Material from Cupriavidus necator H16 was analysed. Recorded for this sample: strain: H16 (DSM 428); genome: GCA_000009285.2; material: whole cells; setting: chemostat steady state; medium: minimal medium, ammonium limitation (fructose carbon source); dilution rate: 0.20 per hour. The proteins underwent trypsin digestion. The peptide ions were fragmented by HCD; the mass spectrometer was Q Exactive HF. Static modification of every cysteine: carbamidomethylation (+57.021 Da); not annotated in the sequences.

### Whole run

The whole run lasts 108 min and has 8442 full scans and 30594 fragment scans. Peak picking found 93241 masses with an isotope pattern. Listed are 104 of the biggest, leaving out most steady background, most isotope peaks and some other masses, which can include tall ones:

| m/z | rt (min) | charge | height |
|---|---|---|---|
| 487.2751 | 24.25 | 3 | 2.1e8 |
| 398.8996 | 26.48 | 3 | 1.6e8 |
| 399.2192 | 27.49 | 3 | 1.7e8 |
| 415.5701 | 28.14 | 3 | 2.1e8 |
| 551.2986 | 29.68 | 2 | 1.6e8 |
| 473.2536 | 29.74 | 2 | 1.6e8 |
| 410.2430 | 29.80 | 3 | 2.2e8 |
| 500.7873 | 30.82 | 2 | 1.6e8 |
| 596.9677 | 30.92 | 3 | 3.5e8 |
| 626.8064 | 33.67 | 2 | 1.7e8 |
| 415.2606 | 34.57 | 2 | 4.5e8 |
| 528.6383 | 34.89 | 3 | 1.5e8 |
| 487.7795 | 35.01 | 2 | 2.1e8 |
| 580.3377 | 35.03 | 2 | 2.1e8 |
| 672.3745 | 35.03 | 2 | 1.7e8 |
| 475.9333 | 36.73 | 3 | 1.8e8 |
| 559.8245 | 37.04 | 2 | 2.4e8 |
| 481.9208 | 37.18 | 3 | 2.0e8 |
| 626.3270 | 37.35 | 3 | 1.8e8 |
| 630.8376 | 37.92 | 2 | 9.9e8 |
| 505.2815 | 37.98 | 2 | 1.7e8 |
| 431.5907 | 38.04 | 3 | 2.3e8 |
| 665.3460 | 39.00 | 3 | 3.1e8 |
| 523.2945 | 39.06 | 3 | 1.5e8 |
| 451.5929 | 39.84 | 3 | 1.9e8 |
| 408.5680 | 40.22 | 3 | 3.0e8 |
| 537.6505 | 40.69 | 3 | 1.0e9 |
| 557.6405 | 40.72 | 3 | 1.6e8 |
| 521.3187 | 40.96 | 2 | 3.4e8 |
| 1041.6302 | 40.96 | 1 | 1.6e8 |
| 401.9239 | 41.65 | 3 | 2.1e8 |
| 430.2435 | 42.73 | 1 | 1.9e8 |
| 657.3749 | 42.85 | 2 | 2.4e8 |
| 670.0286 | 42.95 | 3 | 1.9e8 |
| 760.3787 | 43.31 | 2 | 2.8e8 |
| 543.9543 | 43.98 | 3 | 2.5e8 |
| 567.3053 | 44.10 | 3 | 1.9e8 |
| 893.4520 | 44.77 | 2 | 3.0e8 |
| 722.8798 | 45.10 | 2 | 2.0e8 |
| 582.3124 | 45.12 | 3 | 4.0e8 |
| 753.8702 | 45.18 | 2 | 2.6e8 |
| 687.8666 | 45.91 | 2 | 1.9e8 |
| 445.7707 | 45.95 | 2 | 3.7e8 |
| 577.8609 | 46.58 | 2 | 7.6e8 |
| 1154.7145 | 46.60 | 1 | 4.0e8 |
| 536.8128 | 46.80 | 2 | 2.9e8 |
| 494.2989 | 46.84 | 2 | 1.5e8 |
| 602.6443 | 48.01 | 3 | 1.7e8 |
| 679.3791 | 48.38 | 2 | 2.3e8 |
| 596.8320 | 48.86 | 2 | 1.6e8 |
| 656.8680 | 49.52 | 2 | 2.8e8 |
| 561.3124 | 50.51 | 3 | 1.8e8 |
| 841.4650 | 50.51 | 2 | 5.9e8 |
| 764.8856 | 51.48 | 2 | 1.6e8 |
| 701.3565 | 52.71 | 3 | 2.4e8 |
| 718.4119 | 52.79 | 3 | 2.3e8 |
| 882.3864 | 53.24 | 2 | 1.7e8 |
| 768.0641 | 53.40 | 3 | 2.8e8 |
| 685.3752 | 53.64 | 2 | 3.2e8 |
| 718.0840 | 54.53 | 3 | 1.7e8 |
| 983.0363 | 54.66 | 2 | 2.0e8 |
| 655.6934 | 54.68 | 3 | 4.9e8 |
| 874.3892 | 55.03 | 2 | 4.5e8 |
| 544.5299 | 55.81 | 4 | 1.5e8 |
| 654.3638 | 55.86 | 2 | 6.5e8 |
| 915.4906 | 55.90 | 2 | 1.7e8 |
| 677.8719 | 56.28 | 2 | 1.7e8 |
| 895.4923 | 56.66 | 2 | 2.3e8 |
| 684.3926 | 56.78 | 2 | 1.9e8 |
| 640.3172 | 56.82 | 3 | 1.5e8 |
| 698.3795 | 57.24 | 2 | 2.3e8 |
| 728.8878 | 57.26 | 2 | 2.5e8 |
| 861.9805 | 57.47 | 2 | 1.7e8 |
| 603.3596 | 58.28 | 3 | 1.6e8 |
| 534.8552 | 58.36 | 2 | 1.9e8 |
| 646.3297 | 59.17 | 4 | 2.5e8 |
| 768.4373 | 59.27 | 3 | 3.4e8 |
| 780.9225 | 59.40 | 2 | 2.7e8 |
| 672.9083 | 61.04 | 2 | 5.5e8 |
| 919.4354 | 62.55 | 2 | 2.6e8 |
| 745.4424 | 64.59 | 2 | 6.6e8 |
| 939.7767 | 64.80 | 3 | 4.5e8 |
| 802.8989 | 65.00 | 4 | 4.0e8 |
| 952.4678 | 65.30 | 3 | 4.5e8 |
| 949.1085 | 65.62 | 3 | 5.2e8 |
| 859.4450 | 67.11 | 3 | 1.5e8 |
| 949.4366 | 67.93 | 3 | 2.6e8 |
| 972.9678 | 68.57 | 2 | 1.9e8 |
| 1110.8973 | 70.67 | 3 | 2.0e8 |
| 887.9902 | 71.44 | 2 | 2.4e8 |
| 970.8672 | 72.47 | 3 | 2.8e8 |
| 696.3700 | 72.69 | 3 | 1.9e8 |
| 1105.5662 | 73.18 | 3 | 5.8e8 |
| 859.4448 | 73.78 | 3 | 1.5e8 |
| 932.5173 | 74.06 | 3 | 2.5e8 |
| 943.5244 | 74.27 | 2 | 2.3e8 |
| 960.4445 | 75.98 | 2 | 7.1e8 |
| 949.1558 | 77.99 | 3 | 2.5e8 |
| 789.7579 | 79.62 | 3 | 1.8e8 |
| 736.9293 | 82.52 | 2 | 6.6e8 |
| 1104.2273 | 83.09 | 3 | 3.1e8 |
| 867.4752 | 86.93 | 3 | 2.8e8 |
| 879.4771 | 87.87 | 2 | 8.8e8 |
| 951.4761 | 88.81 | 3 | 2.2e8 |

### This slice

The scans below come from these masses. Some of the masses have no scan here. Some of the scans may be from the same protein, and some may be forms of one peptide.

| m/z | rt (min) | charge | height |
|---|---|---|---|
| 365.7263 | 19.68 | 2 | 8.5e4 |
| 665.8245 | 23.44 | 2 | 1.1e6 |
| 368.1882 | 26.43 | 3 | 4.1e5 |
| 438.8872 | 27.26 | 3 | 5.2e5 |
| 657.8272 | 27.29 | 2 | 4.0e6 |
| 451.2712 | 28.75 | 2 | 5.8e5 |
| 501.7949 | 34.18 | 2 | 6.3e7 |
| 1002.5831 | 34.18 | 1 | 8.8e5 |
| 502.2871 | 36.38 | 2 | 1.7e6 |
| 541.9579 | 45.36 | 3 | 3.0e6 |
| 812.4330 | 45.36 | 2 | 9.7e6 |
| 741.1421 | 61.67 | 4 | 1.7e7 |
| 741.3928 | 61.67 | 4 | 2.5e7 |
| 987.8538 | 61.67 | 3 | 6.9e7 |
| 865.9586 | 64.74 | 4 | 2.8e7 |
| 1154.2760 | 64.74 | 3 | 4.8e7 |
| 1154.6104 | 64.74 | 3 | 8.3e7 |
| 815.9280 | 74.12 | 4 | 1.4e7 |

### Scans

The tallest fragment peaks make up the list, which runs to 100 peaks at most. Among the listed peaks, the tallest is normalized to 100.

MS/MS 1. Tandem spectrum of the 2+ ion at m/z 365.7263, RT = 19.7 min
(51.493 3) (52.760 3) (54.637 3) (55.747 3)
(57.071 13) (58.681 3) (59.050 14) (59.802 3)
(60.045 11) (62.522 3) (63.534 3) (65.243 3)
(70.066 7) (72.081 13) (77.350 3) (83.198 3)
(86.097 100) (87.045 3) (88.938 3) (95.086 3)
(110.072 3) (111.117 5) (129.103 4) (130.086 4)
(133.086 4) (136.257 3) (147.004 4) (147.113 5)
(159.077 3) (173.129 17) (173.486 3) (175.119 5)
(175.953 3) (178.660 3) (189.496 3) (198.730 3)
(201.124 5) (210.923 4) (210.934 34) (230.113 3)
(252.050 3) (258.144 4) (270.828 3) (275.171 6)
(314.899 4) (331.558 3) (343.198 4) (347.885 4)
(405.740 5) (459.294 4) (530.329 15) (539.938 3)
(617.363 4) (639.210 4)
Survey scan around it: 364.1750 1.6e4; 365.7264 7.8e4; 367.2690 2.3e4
Proposed peptide: LSAALQK 99%
Protein: Probable extra-cytoplasmic solute receptor (H16_A0198, Q0KF71)
Peaks accounted for:
- imm(L/I), 86.097
- a2, 173.129
- y5, 530.329
- imm(S), 60.045
- y2, 275.171
- y1, 147.113
- b2, 201.124
- y6, 617.363
- y1-H2O, 129.103
- y2-NH3, 258.144
- y4, 459.294
- b4, 343.198
- y1-NH3, 130.086
- internal-SA, 159.077
- internal-SAA, 230.113

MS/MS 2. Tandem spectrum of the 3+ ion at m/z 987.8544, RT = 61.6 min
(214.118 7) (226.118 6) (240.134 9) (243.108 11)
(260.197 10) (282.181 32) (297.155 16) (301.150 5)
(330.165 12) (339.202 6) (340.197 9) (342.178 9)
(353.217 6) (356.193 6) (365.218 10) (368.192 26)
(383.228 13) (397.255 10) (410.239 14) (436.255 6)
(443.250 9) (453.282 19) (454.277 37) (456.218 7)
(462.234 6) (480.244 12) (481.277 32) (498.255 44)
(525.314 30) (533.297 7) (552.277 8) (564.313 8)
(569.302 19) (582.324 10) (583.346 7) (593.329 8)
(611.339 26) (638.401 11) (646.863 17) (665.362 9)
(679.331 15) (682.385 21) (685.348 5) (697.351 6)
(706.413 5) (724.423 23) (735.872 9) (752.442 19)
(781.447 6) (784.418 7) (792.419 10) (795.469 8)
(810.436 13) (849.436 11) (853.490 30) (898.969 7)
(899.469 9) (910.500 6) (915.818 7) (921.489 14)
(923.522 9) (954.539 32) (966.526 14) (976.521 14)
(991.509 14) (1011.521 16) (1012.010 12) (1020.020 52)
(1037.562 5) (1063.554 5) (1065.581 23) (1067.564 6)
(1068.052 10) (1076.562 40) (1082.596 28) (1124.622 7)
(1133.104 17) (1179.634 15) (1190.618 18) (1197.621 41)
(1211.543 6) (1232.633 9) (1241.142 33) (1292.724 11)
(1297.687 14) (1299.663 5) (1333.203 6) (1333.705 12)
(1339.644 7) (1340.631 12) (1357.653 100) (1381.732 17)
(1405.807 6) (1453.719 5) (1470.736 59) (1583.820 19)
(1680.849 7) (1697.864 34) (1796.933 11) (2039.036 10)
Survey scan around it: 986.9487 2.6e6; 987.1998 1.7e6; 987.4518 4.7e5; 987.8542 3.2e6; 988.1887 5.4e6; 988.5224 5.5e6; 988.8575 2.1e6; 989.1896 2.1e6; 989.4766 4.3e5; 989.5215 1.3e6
Proposed peptide: GAAPALTDILGGQVNLLCDQTTNLAGHLK 99%
Protein: Probable extra-cytoplasmic solute receptor (H16_A0198, Q0KF71)
Peaks accounted for:
- y12, 1357.653
- y13, 1470.736
- y19²⁺, 1020.020
- internal-PALTD, 498.255
- y11, 1197.621
- y20²⁺, 1076.562
- y4, 454.277
- y15, 1697.864
- y23²⁺, 1241.142
- internal-PAL, 282.181
- b6, 481.277
- y9, 954.539
- y5, 525.314
- y8, 853.490
- y10, 1082.596
- internal-PALTDI, 611.339
- b5, 368.192
- a6, 453.282
- y7, 752.442
- y14, 1583.820
- y22²⁺, 1190.618
- y26²⁺, 1381.732
- y21²⁺, 1133.104
- b4, 297.155
- y12²⁺, 679.331
- y18²⁺, 991.509
- y24²⁺, 1297.687
- y26³⁺, 921.489
- b9, 810.436
- internal-PALT, 383.228
- y25²⁺+i, 1333.705
- internal-LTD, 330.165
- y12-NH3, 1340.631
- y6, 638.401
- y16, 1796.933
- internal-GGQ, 243.108
- y15²⁺, 849.436
- y2, 260.197
- y19, 2039.036
- y3, 397.255
- b7, 582.324
- y14²⁺, 792.419
- y20-NH3²⁺, 1068.052
- b10, 923.522
- y23-NH3²⁺, 1232.633
- y13²⁺, 735.872
- internal-LTDI, 443.250
- y16²⁺+i, 899.469
- internal-QVN, 342.178
- internal-AAP, 240.134
- a5, 340.197
- b7-H2O, 564.313
- y16²⁺, 898.969
- y15-NH3, 1680.849
- y12-H2O, 1339.644
- internal-VN, 214.118
- internal-LGGQ, 356.193
- y25²⁺, 1333.203
- y20-H2O²⁺, 1067.564
- b8, 697.351
- internal-APAL, 353.217
- y13-NH3, 1453.719
- b12, 1037.562

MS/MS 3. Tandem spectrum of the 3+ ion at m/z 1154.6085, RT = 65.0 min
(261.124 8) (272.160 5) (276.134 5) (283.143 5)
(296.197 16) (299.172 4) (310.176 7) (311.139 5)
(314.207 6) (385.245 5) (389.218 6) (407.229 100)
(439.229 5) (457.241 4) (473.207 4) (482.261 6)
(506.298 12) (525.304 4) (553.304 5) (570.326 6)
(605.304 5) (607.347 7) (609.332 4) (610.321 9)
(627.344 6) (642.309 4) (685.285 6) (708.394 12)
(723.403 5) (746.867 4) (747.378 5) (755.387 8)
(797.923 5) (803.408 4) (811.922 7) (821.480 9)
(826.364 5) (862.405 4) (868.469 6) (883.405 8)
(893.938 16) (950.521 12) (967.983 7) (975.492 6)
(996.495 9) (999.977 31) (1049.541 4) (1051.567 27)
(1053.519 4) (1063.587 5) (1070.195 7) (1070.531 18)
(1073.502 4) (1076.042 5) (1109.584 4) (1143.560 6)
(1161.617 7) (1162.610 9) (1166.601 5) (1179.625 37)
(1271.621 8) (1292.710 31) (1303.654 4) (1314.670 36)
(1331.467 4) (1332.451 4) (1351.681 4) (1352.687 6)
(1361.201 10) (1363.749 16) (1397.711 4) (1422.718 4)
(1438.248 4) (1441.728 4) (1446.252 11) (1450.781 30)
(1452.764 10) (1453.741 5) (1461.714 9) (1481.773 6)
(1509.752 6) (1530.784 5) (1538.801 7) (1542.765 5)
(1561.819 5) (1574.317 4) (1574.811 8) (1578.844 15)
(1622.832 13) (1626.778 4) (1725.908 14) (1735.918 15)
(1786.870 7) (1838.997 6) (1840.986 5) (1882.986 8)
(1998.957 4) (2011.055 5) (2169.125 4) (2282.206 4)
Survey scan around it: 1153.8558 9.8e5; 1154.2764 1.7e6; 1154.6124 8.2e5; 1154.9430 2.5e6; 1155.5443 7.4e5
Proposed peptide: LSLANAGIGSASHLCGLLFQSAIQTELTTVPYK at M+1 99%
Protein: Probable extra-cytoplasmic solute receptor (H16_A0198, Q0KF71)
Peaks accounted for:
- y3, 407.229
- b13, 1179.625
- b14, 1292.710
- y13, 1450.781
- y9, 1051.567
- y12, 1363.749
- b3-H2O, 296.197
- b18, 1735.918
- y14, 1578.844
- y15, 1725.908
- b17, 1622.832
- y4, 506.298
- y6, 708.394
- y8, 950.521
- y27²⁺, 1446.252
- y25²⁺, 1361.201
- y7, 821.480
- y10-NH3, 1162.610
- b7-NH3, 610.321
- b19, 1882.986
- y30²⁺+i, 1574.811
- b16²⁺, 755.387
- internal-PY, 261.124
- y2, 310.176
- y5, 607.347
- b17²⁺, 811.922
- b13-H2O, 1161.617
- y29²⁺, 1538.801
- b6, 570.326
- y16, 1838.997
- b3, 314.207
- b16, 1509.752
- b18²⁺, 868.469
- y28²⁺, 1481.773
- y25-NH3²⁺, 1352.687
- b7, 627.344
- b5-NH3, 482.261
- y3-H2O, 389.218
- y14-NH3, 1561.819
- b8-NH3, 723.403
- b6-NH3, 553.304
- internal-FQ, 276.134
- b4, 385.245
- b20, 2011.055
- internal-SLA, 272.160
- b17-NH3²⁺, 803.408
- b21²⁺, 1049.541
- b23, 2282.206
- b7-H2O, 609.332
- b22, 2169.125
- internal-LAN, 299.172
- b16-NH3²⁺, 746.867
- y30²⁺, 1574.317

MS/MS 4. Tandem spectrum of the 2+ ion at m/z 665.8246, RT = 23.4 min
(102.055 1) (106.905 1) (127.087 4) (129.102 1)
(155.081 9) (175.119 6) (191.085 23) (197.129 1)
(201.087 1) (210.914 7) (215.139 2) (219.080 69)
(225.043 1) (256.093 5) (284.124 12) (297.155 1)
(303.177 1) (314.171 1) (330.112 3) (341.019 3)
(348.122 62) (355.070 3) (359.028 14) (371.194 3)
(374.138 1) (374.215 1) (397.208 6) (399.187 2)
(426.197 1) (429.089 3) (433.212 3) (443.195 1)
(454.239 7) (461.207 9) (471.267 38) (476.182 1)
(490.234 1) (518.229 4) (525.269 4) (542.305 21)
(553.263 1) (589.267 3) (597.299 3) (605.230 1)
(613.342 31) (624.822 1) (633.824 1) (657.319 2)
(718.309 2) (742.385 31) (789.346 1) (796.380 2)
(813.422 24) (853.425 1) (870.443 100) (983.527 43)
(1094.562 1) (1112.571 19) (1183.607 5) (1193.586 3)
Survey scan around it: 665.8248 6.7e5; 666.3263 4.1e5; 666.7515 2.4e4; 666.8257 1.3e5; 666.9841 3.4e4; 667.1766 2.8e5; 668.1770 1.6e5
Proposed peptide: M[Oxidation]AELGAEAAPAQR 99%
Protein: Probable extra-cytoplasmic solute receptor (H16_A0198, Q0KF71)
Peaks accounted for:
- y9, 870.443
- b2, 219.080
- b3, 348.122
- y10, 983.527
- y4, 471.267
- y6, 613.342
- y7, 742.385
- y8, 813.422
- a2, 191.085
- y5, 542.305
- y11, 1112.571
- b3-CH4SO, 284.124
- b4, 461.207
- b2-CH4SO, 155.081
- y4-NH3, 454.239
- b4-CH4SO, 397.208
- y1, 175.119
- y12, 1183.607
- b5, 518.229
- b6-CH4SO, 525.269
- b6, 589.267
- b3-H2O, 330.112
- internal-AELG, 371.194
- a4, 433.212
- b7, 718.309
- b9-CH4SO, 796.380
- b4-H2O, 443.195
- y11-H2O, 1094.562
- internal-AE, 201.087
- precursor-CH4SO²⁺, 633.824
- imm(E), 102.055
- y2, 303.177
- b8, 789.346
- internal-PAQ, 297.155
- internal-AEL, 314.171
- a5, 490.234
- y9-NH3, 853.425
- y3, 374.215

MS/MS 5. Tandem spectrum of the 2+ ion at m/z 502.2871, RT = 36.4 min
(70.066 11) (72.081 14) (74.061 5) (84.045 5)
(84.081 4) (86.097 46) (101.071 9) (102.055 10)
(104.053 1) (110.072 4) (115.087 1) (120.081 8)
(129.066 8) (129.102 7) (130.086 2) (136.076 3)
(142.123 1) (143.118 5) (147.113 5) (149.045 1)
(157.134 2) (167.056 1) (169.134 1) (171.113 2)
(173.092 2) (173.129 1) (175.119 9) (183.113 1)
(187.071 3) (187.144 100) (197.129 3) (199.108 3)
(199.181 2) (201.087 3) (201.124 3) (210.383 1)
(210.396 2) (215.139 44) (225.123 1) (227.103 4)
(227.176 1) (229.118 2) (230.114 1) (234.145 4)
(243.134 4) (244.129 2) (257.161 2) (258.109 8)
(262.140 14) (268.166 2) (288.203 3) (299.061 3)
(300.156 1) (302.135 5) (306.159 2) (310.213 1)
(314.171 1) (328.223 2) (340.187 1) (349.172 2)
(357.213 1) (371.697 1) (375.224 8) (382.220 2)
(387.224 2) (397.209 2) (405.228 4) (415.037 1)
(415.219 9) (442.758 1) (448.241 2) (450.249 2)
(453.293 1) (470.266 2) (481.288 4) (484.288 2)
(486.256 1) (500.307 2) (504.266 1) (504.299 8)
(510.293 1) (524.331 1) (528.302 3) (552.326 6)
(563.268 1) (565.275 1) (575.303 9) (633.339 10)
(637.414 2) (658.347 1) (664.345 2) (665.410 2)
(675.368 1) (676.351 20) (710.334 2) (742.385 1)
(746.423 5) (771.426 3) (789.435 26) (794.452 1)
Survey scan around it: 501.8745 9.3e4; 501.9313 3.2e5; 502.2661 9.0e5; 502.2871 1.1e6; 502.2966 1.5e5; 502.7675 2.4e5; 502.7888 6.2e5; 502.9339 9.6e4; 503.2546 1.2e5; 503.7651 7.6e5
Proposed peptide: TLLTAEIN[Deamidated]K 99%
Protein: Probable extra-cytoplasmic solute receptor (H16_A0198, Q0KF71)
Peaks accounted for:
- a2, 187.144
- imm(L/I), 86.097
- b2, 215.139
- y7, 789.435
- y6, 676.351
- y2, 262.140
- imm(E), 102.055
- internal-LTAE, 415.219
- y5, 575.303
- y3, 375.224
- y1-H2O, 129.102
- a1, 74.061
- internal-TAE, 302.135
- y1, 147.113
- imm(E-H2O), 84.045
- internal-EI, 243.134
- imm(K-NH3), 84.081
- internal-AE, 201.087
- b2-H2O, 197.129
- internal-IN[Deamidated]-CO, 201.124
- y7-H2O, 771.426
- internal-TA, 173.092
- internal-LL-CO, 199.181
- b3, 328.223
- y1-NH3, 130.086
- b5, 500.307
- internal-IN[Deamidated], 229.118
- y2-H2O, 244.129
- internal-AEI, 314.171
- y4, 504.266
- y4-H2O, 486.256
- y3-H2O, 357.213
- y6-H2O, 658.347
- y8-H2O²⁺, 442.758
- internal-EI-H2O, 225.123
- internal-LL, 227.176
- b3-H2O, 310.213

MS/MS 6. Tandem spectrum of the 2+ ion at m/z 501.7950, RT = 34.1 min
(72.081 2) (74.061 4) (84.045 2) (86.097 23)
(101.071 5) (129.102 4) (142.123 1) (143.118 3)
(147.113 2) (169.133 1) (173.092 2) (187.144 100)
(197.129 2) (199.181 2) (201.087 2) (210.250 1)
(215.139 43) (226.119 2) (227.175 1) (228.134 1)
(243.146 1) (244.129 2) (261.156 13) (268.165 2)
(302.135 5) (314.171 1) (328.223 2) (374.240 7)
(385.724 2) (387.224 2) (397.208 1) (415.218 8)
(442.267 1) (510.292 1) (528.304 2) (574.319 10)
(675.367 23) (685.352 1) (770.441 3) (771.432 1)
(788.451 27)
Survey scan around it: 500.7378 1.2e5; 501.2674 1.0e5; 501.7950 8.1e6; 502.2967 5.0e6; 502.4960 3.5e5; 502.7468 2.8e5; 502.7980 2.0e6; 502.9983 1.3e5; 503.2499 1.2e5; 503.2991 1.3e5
Compared with scan 5, this peptide measures about 0.98 Da lighter. The peaks in common include that scan's b2, b3 and y1. Shifted by that mass: that scan's y2 to 261.156, y3 to 374.240, y5 to 574.319, y6 to 675.367, y7 to 788.451.
Proposed peptide: TLLTAEINK 99%
Protein: Probable extra-cytoplasmic solute receptor (H16_A0198, Q0KF71)
Peaks accounted for:
- a2, 187.144
- b2, 215.139
- y7, 788.451
- y6, 675.367
- imm(L/I), 86.097
- y2, 261.156
- y5, 574.319
- internal-LTAE, 415.218
- y3, 374.240
- internal-TAE, 302.135
- y1-H2O, 129.102
- a1, 74.061
- y7-H2O, 770.441
- internal-LL-CO, 199.181
- b3, 328.223
- y1, 147.113
- internal-TA, 173.092
- b2-H2O, 197.129
- internal-AE, 201.087
- y2-NH3, 244.129
- imm(E-H2O), 84.045
- y7-H2O²⁺, 385.724
- internal-AEI, 314.171
- internal-LL, 227.175
- y2-H2O, 243.146
- y8-H2O²⁺, 442.267
- internal-IN, 228.134

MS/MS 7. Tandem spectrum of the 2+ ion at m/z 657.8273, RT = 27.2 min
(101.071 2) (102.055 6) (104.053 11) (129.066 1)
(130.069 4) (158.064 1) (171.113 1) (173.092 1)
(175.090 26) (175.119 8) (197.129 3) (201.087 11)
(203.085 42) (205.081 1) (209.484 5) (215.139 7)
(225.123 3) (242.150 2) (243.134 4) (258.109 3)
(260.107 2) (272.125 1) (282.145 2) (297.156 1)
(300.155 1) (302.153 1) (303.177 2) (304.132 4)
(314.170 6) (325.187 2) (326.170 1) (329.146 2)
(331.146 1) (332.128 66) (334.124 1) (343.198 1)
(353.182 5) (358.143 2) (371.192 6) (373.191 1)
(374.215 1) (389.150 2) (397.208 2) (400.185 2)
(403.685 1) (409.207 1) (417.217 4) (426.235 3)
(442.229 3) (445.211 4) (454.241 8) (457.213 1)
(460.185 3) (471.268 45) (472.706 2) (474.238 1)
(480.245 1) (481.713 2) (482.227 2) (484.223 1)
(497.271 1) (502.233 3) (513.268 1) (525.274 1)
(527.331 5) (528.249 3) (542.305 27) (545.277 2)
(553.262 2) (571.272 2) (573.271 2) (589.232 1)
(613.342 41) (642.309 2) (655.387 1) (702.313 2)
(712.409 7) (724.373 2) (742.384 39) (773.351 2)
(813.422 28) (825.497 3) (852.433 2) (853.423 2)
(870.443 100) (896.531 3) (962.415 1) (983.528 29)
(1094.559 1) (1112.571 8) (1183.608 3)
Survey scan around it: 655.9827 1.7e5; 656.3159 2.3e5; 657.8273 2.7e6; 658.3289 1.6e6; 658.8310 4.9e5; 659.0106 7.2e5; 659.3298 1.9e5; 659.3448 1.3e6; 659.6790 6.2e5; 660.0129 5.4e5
Relative to scan 4, this peptide measures about 15.99 Da lighter. The peaks in common include scan 4's y5, y6, y7, y8, y9, y10, y11 and y12. Shifted by that mass: that scan's b2 to 203.085, b3 to 332.128, b4 to 445.211, b5 to 502.233, b6 to 573.271.
Proposed peptide: MAELGAEAAPAQR 99%
Protein: Probable extra-cytoplasmic solute receptor (H16_A0198, Q0KF71)
Peaks accounted for:
- y9, 870.443
- b3, 332.128
- y4, 471.268
- b2, 203.085
- y6, 613.342
- y7, 742.384
- y10, 983.528
- y8, 813.422
- y5, 542.305
- a2, 175.090
- internal-AE, 201.087
- imm(M), 104.053
- y4-NH3, 454.241
- y11, 1112.571
- y1, 175.119
- internal-EL-CO, 215.139
- internal-AEL, 314.170
- imm(E), 102.055
- internal-AELG, 371.192
- b4, 445.211
- a4, 417.217
- internal-EL, 243.134
- a3, 304.132
- y12, 1183.608
- b5, 502.233
- internal-GAE, 258.109
- internal-EL-H2O, 225.123
- internal-GAEA, 329.146
- imm(Q), 101.071
- b6, 573.271
- y9-H2O, 852.433
- y7-H2O, 724.373
- y9-NH3, 853.423
- a6, 545.277
- internal-ELG-H2O, 282.145
- y2, 303.177
- internal-LGA, 242.150
- b7, 702.313
- b8, 773.351
- internal-ELG, 300.155
- b5-H2O, 484.223
- y11-H2O, 1094.559
- internal-LG, 171.113
- internal-AE-CO, 173.092
- internal-PAQ, 297.156
- y3, 374.215
- internal-GA, 129.066
- internal-AEA, 272.125
- y5-NH3, 525.274
- a5, 474.238

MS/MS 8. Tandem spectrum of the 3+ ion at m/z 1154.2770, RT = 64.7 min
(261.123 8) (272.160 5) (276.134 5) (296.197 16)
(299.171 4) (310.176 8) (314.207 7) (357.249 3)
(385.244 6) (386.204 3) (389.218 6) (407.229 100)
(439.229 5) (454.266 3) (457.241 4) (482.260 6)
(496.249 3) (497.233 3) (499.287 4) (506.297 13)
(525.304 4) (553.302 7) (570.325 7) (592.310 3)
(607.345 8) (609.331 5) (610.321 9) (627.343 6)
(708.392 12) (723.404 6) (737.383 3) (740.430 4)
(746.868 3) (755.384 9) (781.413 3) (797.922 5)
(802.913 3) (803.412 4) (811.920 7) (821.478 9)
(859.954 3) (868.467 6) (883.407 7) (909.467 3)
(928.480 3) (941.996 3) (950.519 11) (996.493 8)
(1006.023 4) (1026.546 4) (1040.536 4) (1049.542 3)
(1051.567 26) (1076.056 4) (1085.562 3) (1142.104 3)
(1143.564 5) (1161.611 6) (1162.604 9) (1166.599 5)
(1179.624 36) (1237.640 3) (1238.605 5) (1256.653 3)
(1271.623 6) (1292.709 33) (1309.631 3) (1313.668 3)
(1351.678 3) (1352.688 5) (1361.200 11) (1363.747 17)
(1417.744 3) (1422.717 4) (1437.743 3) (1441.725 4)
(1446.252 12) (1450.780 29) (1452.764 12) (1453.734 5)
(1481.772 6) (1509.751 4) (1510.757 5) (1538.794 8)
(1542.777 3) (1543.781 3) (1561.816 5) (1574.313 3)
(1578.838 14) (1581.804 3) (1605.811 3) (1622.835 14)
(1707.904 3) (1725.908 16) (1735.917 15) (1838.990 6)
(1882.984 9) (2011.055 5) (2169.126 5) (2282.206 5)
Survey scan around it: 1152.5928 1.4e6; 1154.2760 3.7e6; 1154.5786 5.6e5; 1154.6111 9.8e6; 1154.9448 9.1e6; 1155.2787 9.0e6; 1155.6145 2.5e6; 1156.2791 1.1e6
Proposed peptide: LSLANAGIGSASHLCGLLFQSAIQTELTTVPYK 99%
Protein: Probable extra-cytoplasmic solute receptor (H16_A0198, Q0KF71)
Peaks accounted for:
- y3, 407.229
- y13, 1450.780
- y9, 1051.567
- y12, 1363.747
- y15, 1725.908
- b3-H2O, 296.197
- b18, 1735.917
- y14, 1578.838
- b17, 1622.835
- y4, 506.297
- y6, 708.392
- y27²⁺, 1446.252
- y8, 950.519
- y25²⁺, 1361.200
- y7, 821.478
- b16²⁺, 755.384
- b7-NH3, 610.321
- b19, 1882.984
- y5, 607.345
- y2, 310.176
- y29²⁺, 1538.794
- internal-PY, 261.123
- b6, 570.325
- b6-NH3, 553.302
- b17²⁺, 811.920
- b3, 314.207
- y28²⁺, 1481.772
- y3-H2O, 389.218
- y16, 1838.990
- b8-NH3, 723.404
- b13-H2O, 1161.611
- b4, 385.244
- b18²⁺, 868.467
- b7, 627.343
- b5-NH3, 482.260
- y14-NH3, 1561.816
- y25-NH3²⁺, 1352.688
- b22, 2169.126
- internal-SLA, 272.160
- b16+i, 1510.757
- b23, 2282.206
- internal-FQ, 276.134
- b20, 2011.055
- b7-H2O, 609.331
- b17-NH3²⁺, 803.412
- b16, 1509.751
- b5, 499.287
- b8, 740.430
- b21-H2O²⁺, 1040.536
- b20²⁺, 1006.023
- b22-H2O²⁺, 1076.056
- internal-LAN, 299.171
- y27-NH3²⁺, 1437.743
- b21²⁺, 1049.542
- b18-NH3²⁺, 859.954
- y30²⁺, 1574.313
- b16-NH3²⁺, 746.868
- y14-NH3²⁺, 781.413
- internal-SLAN, 386.204
- y26²⁺, 1417.744
- b19²⁺, 941.996
- b17-H2O²⁺, 802.913
- a4, 357.249
- b17-NH3, 1605.811
- y15-H2O, 1707.904

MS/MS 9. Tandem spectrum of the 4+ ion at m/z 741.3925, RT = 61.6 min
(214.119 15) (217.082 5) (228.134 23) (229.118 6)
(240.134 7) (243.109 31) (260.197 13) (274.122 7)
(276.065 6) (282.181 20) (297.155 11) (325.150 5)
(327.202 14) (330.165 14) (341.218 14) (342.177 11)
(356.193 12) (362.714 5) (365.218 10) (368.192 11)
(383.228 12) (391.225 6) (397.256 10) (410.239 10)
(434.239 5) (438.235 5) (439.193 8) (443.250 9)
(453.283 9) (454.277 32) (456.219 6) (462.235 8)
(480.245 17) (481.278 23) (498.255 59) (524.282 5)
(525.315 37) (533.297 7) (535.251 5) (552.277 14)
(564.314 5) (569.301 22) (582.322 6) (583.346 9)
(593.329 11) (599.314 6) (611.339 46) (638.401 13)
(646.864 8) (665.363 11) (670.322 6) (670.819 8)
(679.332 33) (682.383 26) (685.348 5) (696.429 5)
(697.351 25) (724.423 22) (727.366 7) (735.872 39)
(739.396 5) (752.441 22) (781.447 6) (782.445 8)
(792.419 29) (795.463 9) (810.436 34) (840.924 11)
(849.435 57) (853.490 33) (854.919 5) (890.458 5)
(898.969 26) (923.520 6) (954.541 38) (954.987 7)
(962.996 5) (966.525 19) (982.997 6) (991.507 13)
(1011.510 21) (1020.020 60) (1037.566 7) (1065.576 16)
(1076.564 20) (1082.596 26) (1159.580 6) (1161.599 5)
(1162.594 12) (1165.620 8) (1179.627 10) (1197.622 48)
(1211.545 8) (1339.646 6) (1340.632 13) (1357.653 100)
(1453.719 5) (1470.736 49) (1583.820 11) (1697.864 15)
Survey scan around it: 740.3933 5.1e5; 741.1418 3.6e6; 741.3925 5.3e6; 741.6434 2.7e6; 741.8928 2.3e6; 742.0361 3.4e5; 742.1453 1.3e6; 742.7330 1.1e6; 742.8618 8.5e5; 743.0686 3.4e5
Proposed peptide: GAAPALTDILGGQVNLLCDQTTNLAGHLK at M+1 99%
Protein: Probable extra-cytoplasmic solute receptor (H16_A0198, Q0KF71)
Peaks accounted for:
- y12, 1357.653
- y19²⁺, 1020.020
- internal-PALTD, 498.255
- y15²⁺, 849.435
- y13, 1470.736
- y11, 1197.622
- internal-PALTDI, 611.339
- y13²⁺, 735.872
- y9, 954.541
- y5, 525.315
- b9, 810.436
- y8, 853.490
- y12²⁺, 679.332
- y4, 454.277
- internal-GGQ, 243.109
- y14²⁺, 792.419
- y10, 1082.596
- y16²⁺, 898.969
- b8, 697.351
- b6, 481.278
- internal-QV, 228.134
- y7, 752.441
- y19-NH3²⁺, 1011.510
- internal-PAL, 282.181
- y20²⁺, 1076.564
- y10-NH3, 1065.576
- internal-VN, 214.119
- y15, 1697.864
- internal-VNL, 327.202
- internal-LTD, 330.165
- internal-NLL, 341.218
- y12-NH3, 1340.632
- y18²⁺, 991.507
- y2, 260.197
- y6, 638.401
- internal-PALT, 383.228
- internal-LGGQ, 356.193
- y14, 1583.820
- y15-NH3²⁺, 840.924
- b5, 368.192
- b4, 297.155
- internal-QVN, 342.177
- y3, 397.256
- internal-LTDI, 443.250
- a6, 453.283
- b13, 1165.620
- y12-NH3²⁺, 670.819
- a9, 782.445
- internal-AAP, 240.134
- y13-NH3²⁺, 727.366
- b12, 1037.566
- internal-LC, 274.122
- y12-H2O, 1339.646
- b7, 582.322
- b10, 923.520
- y11²⁺, 599.314
- y18-NH3²⁺, 982.997
- internal-CD, 276.065
- internal-DI, 229.118
- y12-H2O²⁺, 670.322
- y17²⁺, 962.996
- y16-NH3²⁺, 890.458
- y13-NH3, 1453.719
- internal-TD, 217.082
- b7-H2O, 564.314

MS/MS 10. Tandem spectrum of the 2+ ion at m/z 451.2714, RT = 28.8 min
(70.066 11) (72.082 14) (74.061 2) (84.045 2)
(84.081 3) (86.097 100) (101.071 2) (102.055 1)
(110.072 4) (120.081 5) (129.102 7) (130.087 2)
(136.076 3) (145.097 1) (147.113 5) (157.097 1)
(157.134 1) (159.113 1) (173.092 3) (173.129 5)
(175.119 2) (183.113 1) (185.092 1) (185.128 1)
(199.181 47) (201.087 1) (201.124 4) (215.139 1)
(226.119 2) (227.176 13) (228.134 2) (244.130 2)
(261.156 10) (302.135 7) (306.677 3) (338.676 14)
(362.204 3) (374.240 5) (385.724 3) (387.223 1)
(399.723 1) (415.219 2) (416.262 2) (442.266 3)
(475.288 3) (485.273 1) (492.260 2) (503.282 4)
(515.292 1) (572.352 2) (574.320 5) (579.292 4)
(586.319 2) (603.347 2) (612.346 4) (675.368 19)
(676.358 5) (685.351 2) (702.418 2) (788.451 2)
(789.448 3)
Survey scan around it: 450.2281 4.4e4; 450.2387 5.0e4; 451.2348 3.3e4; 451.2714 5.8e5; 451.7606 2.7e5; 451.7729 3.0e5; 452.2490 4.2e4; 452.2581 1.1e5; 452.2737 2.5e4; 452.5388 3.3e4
Against scan 6, the neutral mass is about 101.05 Da lighter. The peaks in common include that scan's y1, y2, y3, y5, y6 and y7. Moved by the same mass: that scan's b3 to 227.176 (b2 here).
Proposed peptide: LLTAEINK 99%
Protein: Probable extra-cytoplasmic solute receptor (H16_A0198, Q0KF71)
Peaks accounted for:
- imm(L/I), 86.097
- a2, 199.181
- y6, 675.368
- b2, 227.176
- y2, 261.156
- internal-TAE, 302.135
- y1-H2O, 129.102
- y1, 147.113
- y3, 374.240
- y5, 574.320
- y4, 503.282
- y7-H2O²⁺, 385.724
- internal-TA, 173.092
- precursor-H2O²⁺, 442.266
- imm(K-NH3), 84.081
- y7, 788.451
- imm(E-H2O), 84.045
- internal-LTAE, 415.219
- y1-NH3, 130.087
- imm(T), 74.061
- y2-NH3, 244.130
- internal-IN, 228.134
- internal-LT, 215.139
- internal-TA-CO, 145.097
- imm(E), 102.055
- internal-AE, 201.087
- y4-H2O, 485.273

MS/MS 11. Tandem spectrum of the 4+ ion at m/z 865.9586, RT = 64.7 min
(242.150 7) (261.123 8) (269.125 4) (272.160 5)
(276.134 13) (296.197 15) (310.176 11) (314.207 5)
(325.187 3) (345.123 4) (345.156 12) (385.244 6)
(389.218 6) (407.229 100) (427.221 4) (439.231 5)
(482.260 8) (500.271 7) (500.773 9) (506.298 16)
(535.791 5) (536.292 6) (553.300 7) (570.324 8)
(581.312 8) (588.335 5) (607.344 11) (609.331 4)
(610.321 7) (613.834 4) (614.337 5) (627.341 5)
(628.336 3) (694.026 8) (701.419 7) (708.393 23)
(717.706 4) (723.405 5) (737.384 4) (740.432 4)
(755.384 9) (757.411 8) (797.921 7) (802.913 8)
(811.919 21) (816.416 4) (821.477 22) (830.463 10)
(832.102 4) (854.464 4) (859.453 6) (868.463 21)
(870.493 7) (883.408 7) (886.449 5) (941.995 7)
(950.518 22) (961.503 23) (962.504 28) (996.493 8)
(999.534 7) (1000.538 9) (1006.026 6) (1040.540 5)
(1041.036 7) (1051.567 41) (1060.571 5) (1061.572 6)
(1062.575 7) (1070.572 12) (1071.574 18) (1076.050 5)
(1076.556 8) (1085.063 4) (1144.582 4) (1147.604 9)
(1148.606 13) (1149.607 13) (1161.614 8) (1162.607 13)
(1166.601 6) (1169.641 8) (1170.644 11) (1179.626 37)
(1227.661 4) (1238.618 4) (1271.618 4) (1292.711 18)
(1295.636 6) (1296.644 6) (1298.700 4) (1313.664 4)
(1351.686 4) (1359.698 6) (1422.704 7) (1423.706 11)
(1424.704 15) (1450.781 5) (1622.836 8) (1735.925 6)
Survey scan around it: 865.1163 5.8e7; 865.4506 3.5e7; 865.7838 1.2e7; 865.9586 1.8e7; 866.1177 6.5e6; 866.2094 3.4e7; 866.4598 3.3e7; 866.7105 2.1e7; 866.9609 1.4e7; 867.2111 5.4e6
Same neutral mass as scan 8, at another charge and at about the same time. Shared peaks include scan 8's y3, y4, y5, y6, y7, y8, y9 and y13.
Proposed peptide: LSLANAGIGSASHLCGLLFQSAIQTELTTVPYK 99%
Protein: Probable extra-cytoplasmic solute receptor (H16_A0198, Q0KF71)
Peaks accounted for:
- y3, 407.229
- y9, 1051.567
- y6, 708.393
- y8, 950.518
- y7, 821.477
- b18²⁺, 868.463
- b17²⁺, 811.919
- y4, 506.298
- b3-H2O, 296.197
- internal-FQ, 276.134
- y5, 607.344
- y2, 310.176
- b16²⁺, 755.384
- b17, 1622.836
- b22-NH3²⁺, 1076.556
- internal-PY, 261.123
- b6, 570.324
- b17-H2O²⁺, 802.913
- b5-NH3, 482.260
- b19²⁺, 941.995
- b21-NH3²⁺, 1041.036
- internal-IQ, 242.150
- b7-NH3, 610.321
- b6-NH3, 553.300
- b18, 1735.925
- b4, 385.244
- y3-H2O, 389.218
- b20²⁺, 1006.026
- b18-H2O²⁺, 859.453
- b3, 314.207
- y13, 1450.781
- b7, 627.341
- b8-NH3, 723.405
- b22-H2O²⁺, 1076.050
- internal-SLA, 272.160
- b21-H2O²⁺, 1040.540
- b22²⁺, 1085.063
- b7-H2O, 609.331
- b8, 740.432

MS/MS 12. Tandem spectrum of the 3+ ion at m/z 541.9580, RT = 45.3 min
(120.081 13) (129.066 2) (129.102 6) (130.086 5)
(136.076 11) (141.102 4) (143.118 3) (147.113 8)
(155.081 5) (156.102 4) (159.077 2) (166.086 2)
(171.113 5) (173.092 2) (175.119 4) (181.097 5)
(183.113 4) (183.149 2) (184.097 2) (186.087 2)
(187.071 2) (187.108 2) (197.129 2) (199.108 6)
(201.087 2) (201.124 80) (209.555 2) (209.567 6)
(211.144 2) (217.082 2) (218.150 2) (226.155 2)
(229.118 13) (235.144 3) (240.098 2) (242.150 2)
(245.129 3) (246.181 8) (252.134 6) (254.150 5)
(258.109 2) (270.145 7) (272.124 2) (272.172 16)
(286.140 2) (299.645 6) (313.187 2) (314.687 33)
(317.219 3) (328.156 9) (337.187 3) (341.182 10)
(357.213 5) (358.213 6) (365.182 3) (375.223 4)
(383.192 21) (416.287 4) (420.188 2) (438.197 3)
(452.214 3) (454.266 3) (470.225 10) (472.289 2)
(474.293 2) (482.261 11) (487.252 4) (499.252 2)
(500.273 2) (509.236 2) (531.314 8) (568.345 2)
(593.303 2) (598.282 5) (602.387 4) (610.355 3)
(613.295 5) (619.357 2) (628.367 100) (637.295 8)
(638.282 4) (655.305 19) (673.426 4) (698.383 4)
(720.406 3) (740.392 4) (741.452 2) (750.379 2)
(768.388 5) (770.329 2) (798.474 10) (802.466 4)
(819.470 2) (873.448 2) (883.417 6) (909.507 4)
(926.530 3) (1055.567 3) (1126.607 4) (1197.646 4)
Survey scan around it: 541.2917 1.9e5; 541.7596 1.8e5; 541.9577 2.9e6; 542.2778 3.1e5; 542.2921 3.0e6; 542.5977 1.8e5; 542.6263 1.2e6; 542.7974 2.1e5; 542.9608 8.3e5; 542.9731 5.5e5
Proposed peptide: DIPTAAEQGLPGVEVK 99%
Protein: Probable extra-cytoplasmic solute receptor (H16_A0198, Q0KF71)
Peaks accounted for:
- y6, 628.367
- a2, 201.124
- y6²⁺, 314.687
- internal-PGVE, 383.192
- b2, 229.118
- internal-PGVEV, 482.261
- internal-PTAA, 341.182
- internal-PTAAE, 470.225
- y8, 798.474
- y2, 246.181
- y1, 147.113
- y5, 531.314
- internal-PTA, 270.145
- y1-H2O, 129.102
- b9, 883.417
- internal-PT, 199.108
- internal-PTA-H2O, 252.134
- internal-PGV, 254.150
- internal-GL, 171.113
- y3-H2O, 357.213
- internal-PTAAEQ, 598.282
- internal-PT-H2O, 181.097
- y1-NH3, 130.086
- internal-PG, 155.081
- y3, 375.223
- y9-NH3, 909.507
- y14²⁺, 698.383
- y12, 1197.646
- y11, 1126.607
- y6-H2O, 610.355
- y9, 926.530
- internal-GL-CO, 143.118
- y10, 1055.567
- internal-EQ, 258.109
- internal-EQ-H2O, 240.098
- y4, 474.293
- internal-QG, 186.087
- internal-TA, 173.092
- internal-IP-CO, 183.149
- internal-AE, 201.087
- y7, 741.452
- internal-GVE, 286.140
- internal-AAE, 272.124
- internal-IP, 211.144

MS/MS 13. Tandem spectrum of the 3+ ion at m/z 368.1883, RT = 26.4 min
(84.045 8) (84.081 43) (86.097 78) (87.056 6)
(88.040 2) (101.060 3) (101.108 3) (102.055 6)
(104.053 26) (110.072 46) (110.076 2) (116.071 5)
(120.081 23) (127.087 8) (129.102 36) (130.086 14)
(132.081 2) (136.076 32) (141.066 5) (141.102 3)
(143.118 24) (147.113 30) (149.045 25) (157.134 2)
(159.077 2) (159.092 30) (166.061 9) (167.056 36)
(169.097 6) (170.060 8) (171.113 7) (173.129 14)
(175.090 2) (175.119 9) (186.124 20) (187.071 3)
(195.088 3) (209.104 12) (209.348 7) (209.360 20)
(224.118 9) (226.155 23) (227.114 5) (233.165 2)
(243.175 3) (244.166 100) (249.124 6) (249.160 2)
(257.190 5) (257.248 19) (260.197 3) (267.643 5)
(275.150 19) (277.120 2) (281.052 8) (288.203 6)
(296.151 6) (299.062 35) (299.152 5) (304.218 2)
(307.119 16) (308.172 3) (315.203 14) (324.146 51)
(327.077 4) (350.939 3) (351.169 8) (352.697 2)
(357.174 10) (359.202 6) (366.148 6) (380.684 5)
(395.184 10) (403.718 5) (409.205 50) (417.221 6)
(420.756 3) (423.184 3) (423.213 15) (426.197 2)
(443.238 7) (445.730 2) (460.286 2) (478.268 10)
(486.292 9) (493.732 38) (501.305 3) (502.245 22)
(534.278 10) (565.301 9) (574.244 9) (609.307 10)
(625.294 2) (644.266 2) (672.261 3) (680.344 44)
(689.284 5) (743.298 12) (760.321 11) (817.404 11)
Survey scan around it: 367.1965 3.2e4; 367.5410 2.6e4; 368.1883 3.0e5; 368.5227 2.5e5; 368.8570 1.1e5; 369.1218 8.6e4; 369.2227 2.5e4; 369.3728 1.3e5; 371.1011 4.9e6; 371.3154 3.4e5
Proposed peptide: VWHAMYAPK 99%
Protein: Probable extra-cytoplasmic solute receptor (H16_A0198, Q0KF71)
Peaks accounted for:
- y2, 244.166
- y7²⁺, 409.205
- imm(H), 110.072
- y6, 680.344
- imm(K-NH3), 84.081
- y8-NH3²⁺, 493.732
- y1-H2O, 129.102
- imm(Y), 136.076
- imm(W), 159.092
- y1, 147.113
- imm(M), 104.053
- y2-H2O, 226.155
- y8²⁺, 502.245
- b3, 423.213
- y1-NH3, 130.086
- y3, 315.203
- y7, 817.404
- y4, 478.268
- y5, 609.307
- internal-WHA, 395.184
- internal-AMY, 366.148
- imm(K), 101.108
- b5, 625.294

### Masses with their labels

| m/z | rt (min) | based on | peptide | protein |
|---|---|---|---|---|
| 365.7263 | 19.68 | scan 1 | LSAALQK | Probable extra-cytoplasmic solute receptor (Q0KF71) |
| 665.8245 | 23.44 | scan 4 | M[Oxidation]AELGAEAAPAQR | Probable extra-cytoplasmic solute receptor (Q0KF71) |
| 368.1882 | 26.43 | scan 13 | VWHAMYAPK | Probable extra-cytoplasmic solute receptor (Q0KF71) |
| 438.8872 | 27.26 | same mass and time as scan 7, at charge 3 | MAELGAEAAPAQR | Probable extra-cytoplasmic solute receptor (Q0KF71) |
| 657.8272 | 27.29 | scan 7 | MAELGAEAAPAQR | Probable extra-cytoplasmic solute receptor (Q0KF71) |
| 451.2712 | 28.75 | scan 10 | LLTAEINK | Probable extra-cytoplasmic solute receptor (Q0KF71) |
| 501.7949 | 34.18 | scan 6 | TLLTAEINK | Probable extra-cytoplasmic solute receptor (Q0KF71) |
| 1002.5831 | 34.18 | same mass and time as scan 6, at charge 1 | TLLTAEINK | Probable extra-cytoplasmic solute receptor (Q0KF71) |
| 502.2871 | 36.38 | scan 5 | TLLTAEIN[Deamidated]K | Probable extra-cytoplasmic solute receptor (Q0KF71) |
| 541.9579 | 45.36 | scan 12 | DIPTAAEQGLPGVEVK | Probable extra-cytoplasmic solute receptor (Q0KF71) |
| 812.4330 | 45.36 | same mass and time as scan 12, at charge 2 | DIPTAAEQGLPGVEVK | Probable extra-cytoplasmic solute receptor (Q0KF71) |
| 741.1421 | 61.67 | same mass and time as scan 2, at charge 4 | GAAPALTDILGGQVNLLCDQTTNLAGHLK | Probable extra-cytoplasmic solute receptor (Q0KF71) |
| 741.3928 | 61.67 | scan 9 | GAAPALTDILGGQVNLLCDQTTNLAGHLK at M+1 | Probable extra-cytoplasmic solute receptor (Q0KF71) |
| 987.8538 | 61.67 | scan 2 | GAAPALTDILGGQVNLLCDQTTNLAGHLK | Probable extra-cytoplasmic solute receptor (Q0KF71) |
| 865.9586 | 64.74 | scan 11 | LSLANAGIGSASHLCGLLFQSAIQTELTTVPYK | Probable extra-cytoplasmic solute receptor (Q0KF71) |
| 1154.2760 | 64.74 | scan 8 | LSLANAGIGSASHLCGLLFQSAIQTELTTVPYK | Probable extra-cytoplasmic solute receptor (Q0KF71) |
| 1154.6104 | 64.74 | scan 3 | LSLANAGIGSASHLCGLLFQSAIQTELTTVPYK at M+1 | Probable extra-cytoplasmic solute receptor (Q0KF71) |
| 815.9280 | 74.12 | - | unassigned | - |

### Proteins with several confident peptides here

- Scans 1, 2, 3, 4, 5, 6, 7, 8, 9, 10, 11, 12 and 13: 8 peptides of Probable extra-cytoplasmic solute receptor (H16_A0198, Q0KF71). These scans cover residues 155-216, 236-260, 270-276, 287-299 and 307-315 of its 328 residues.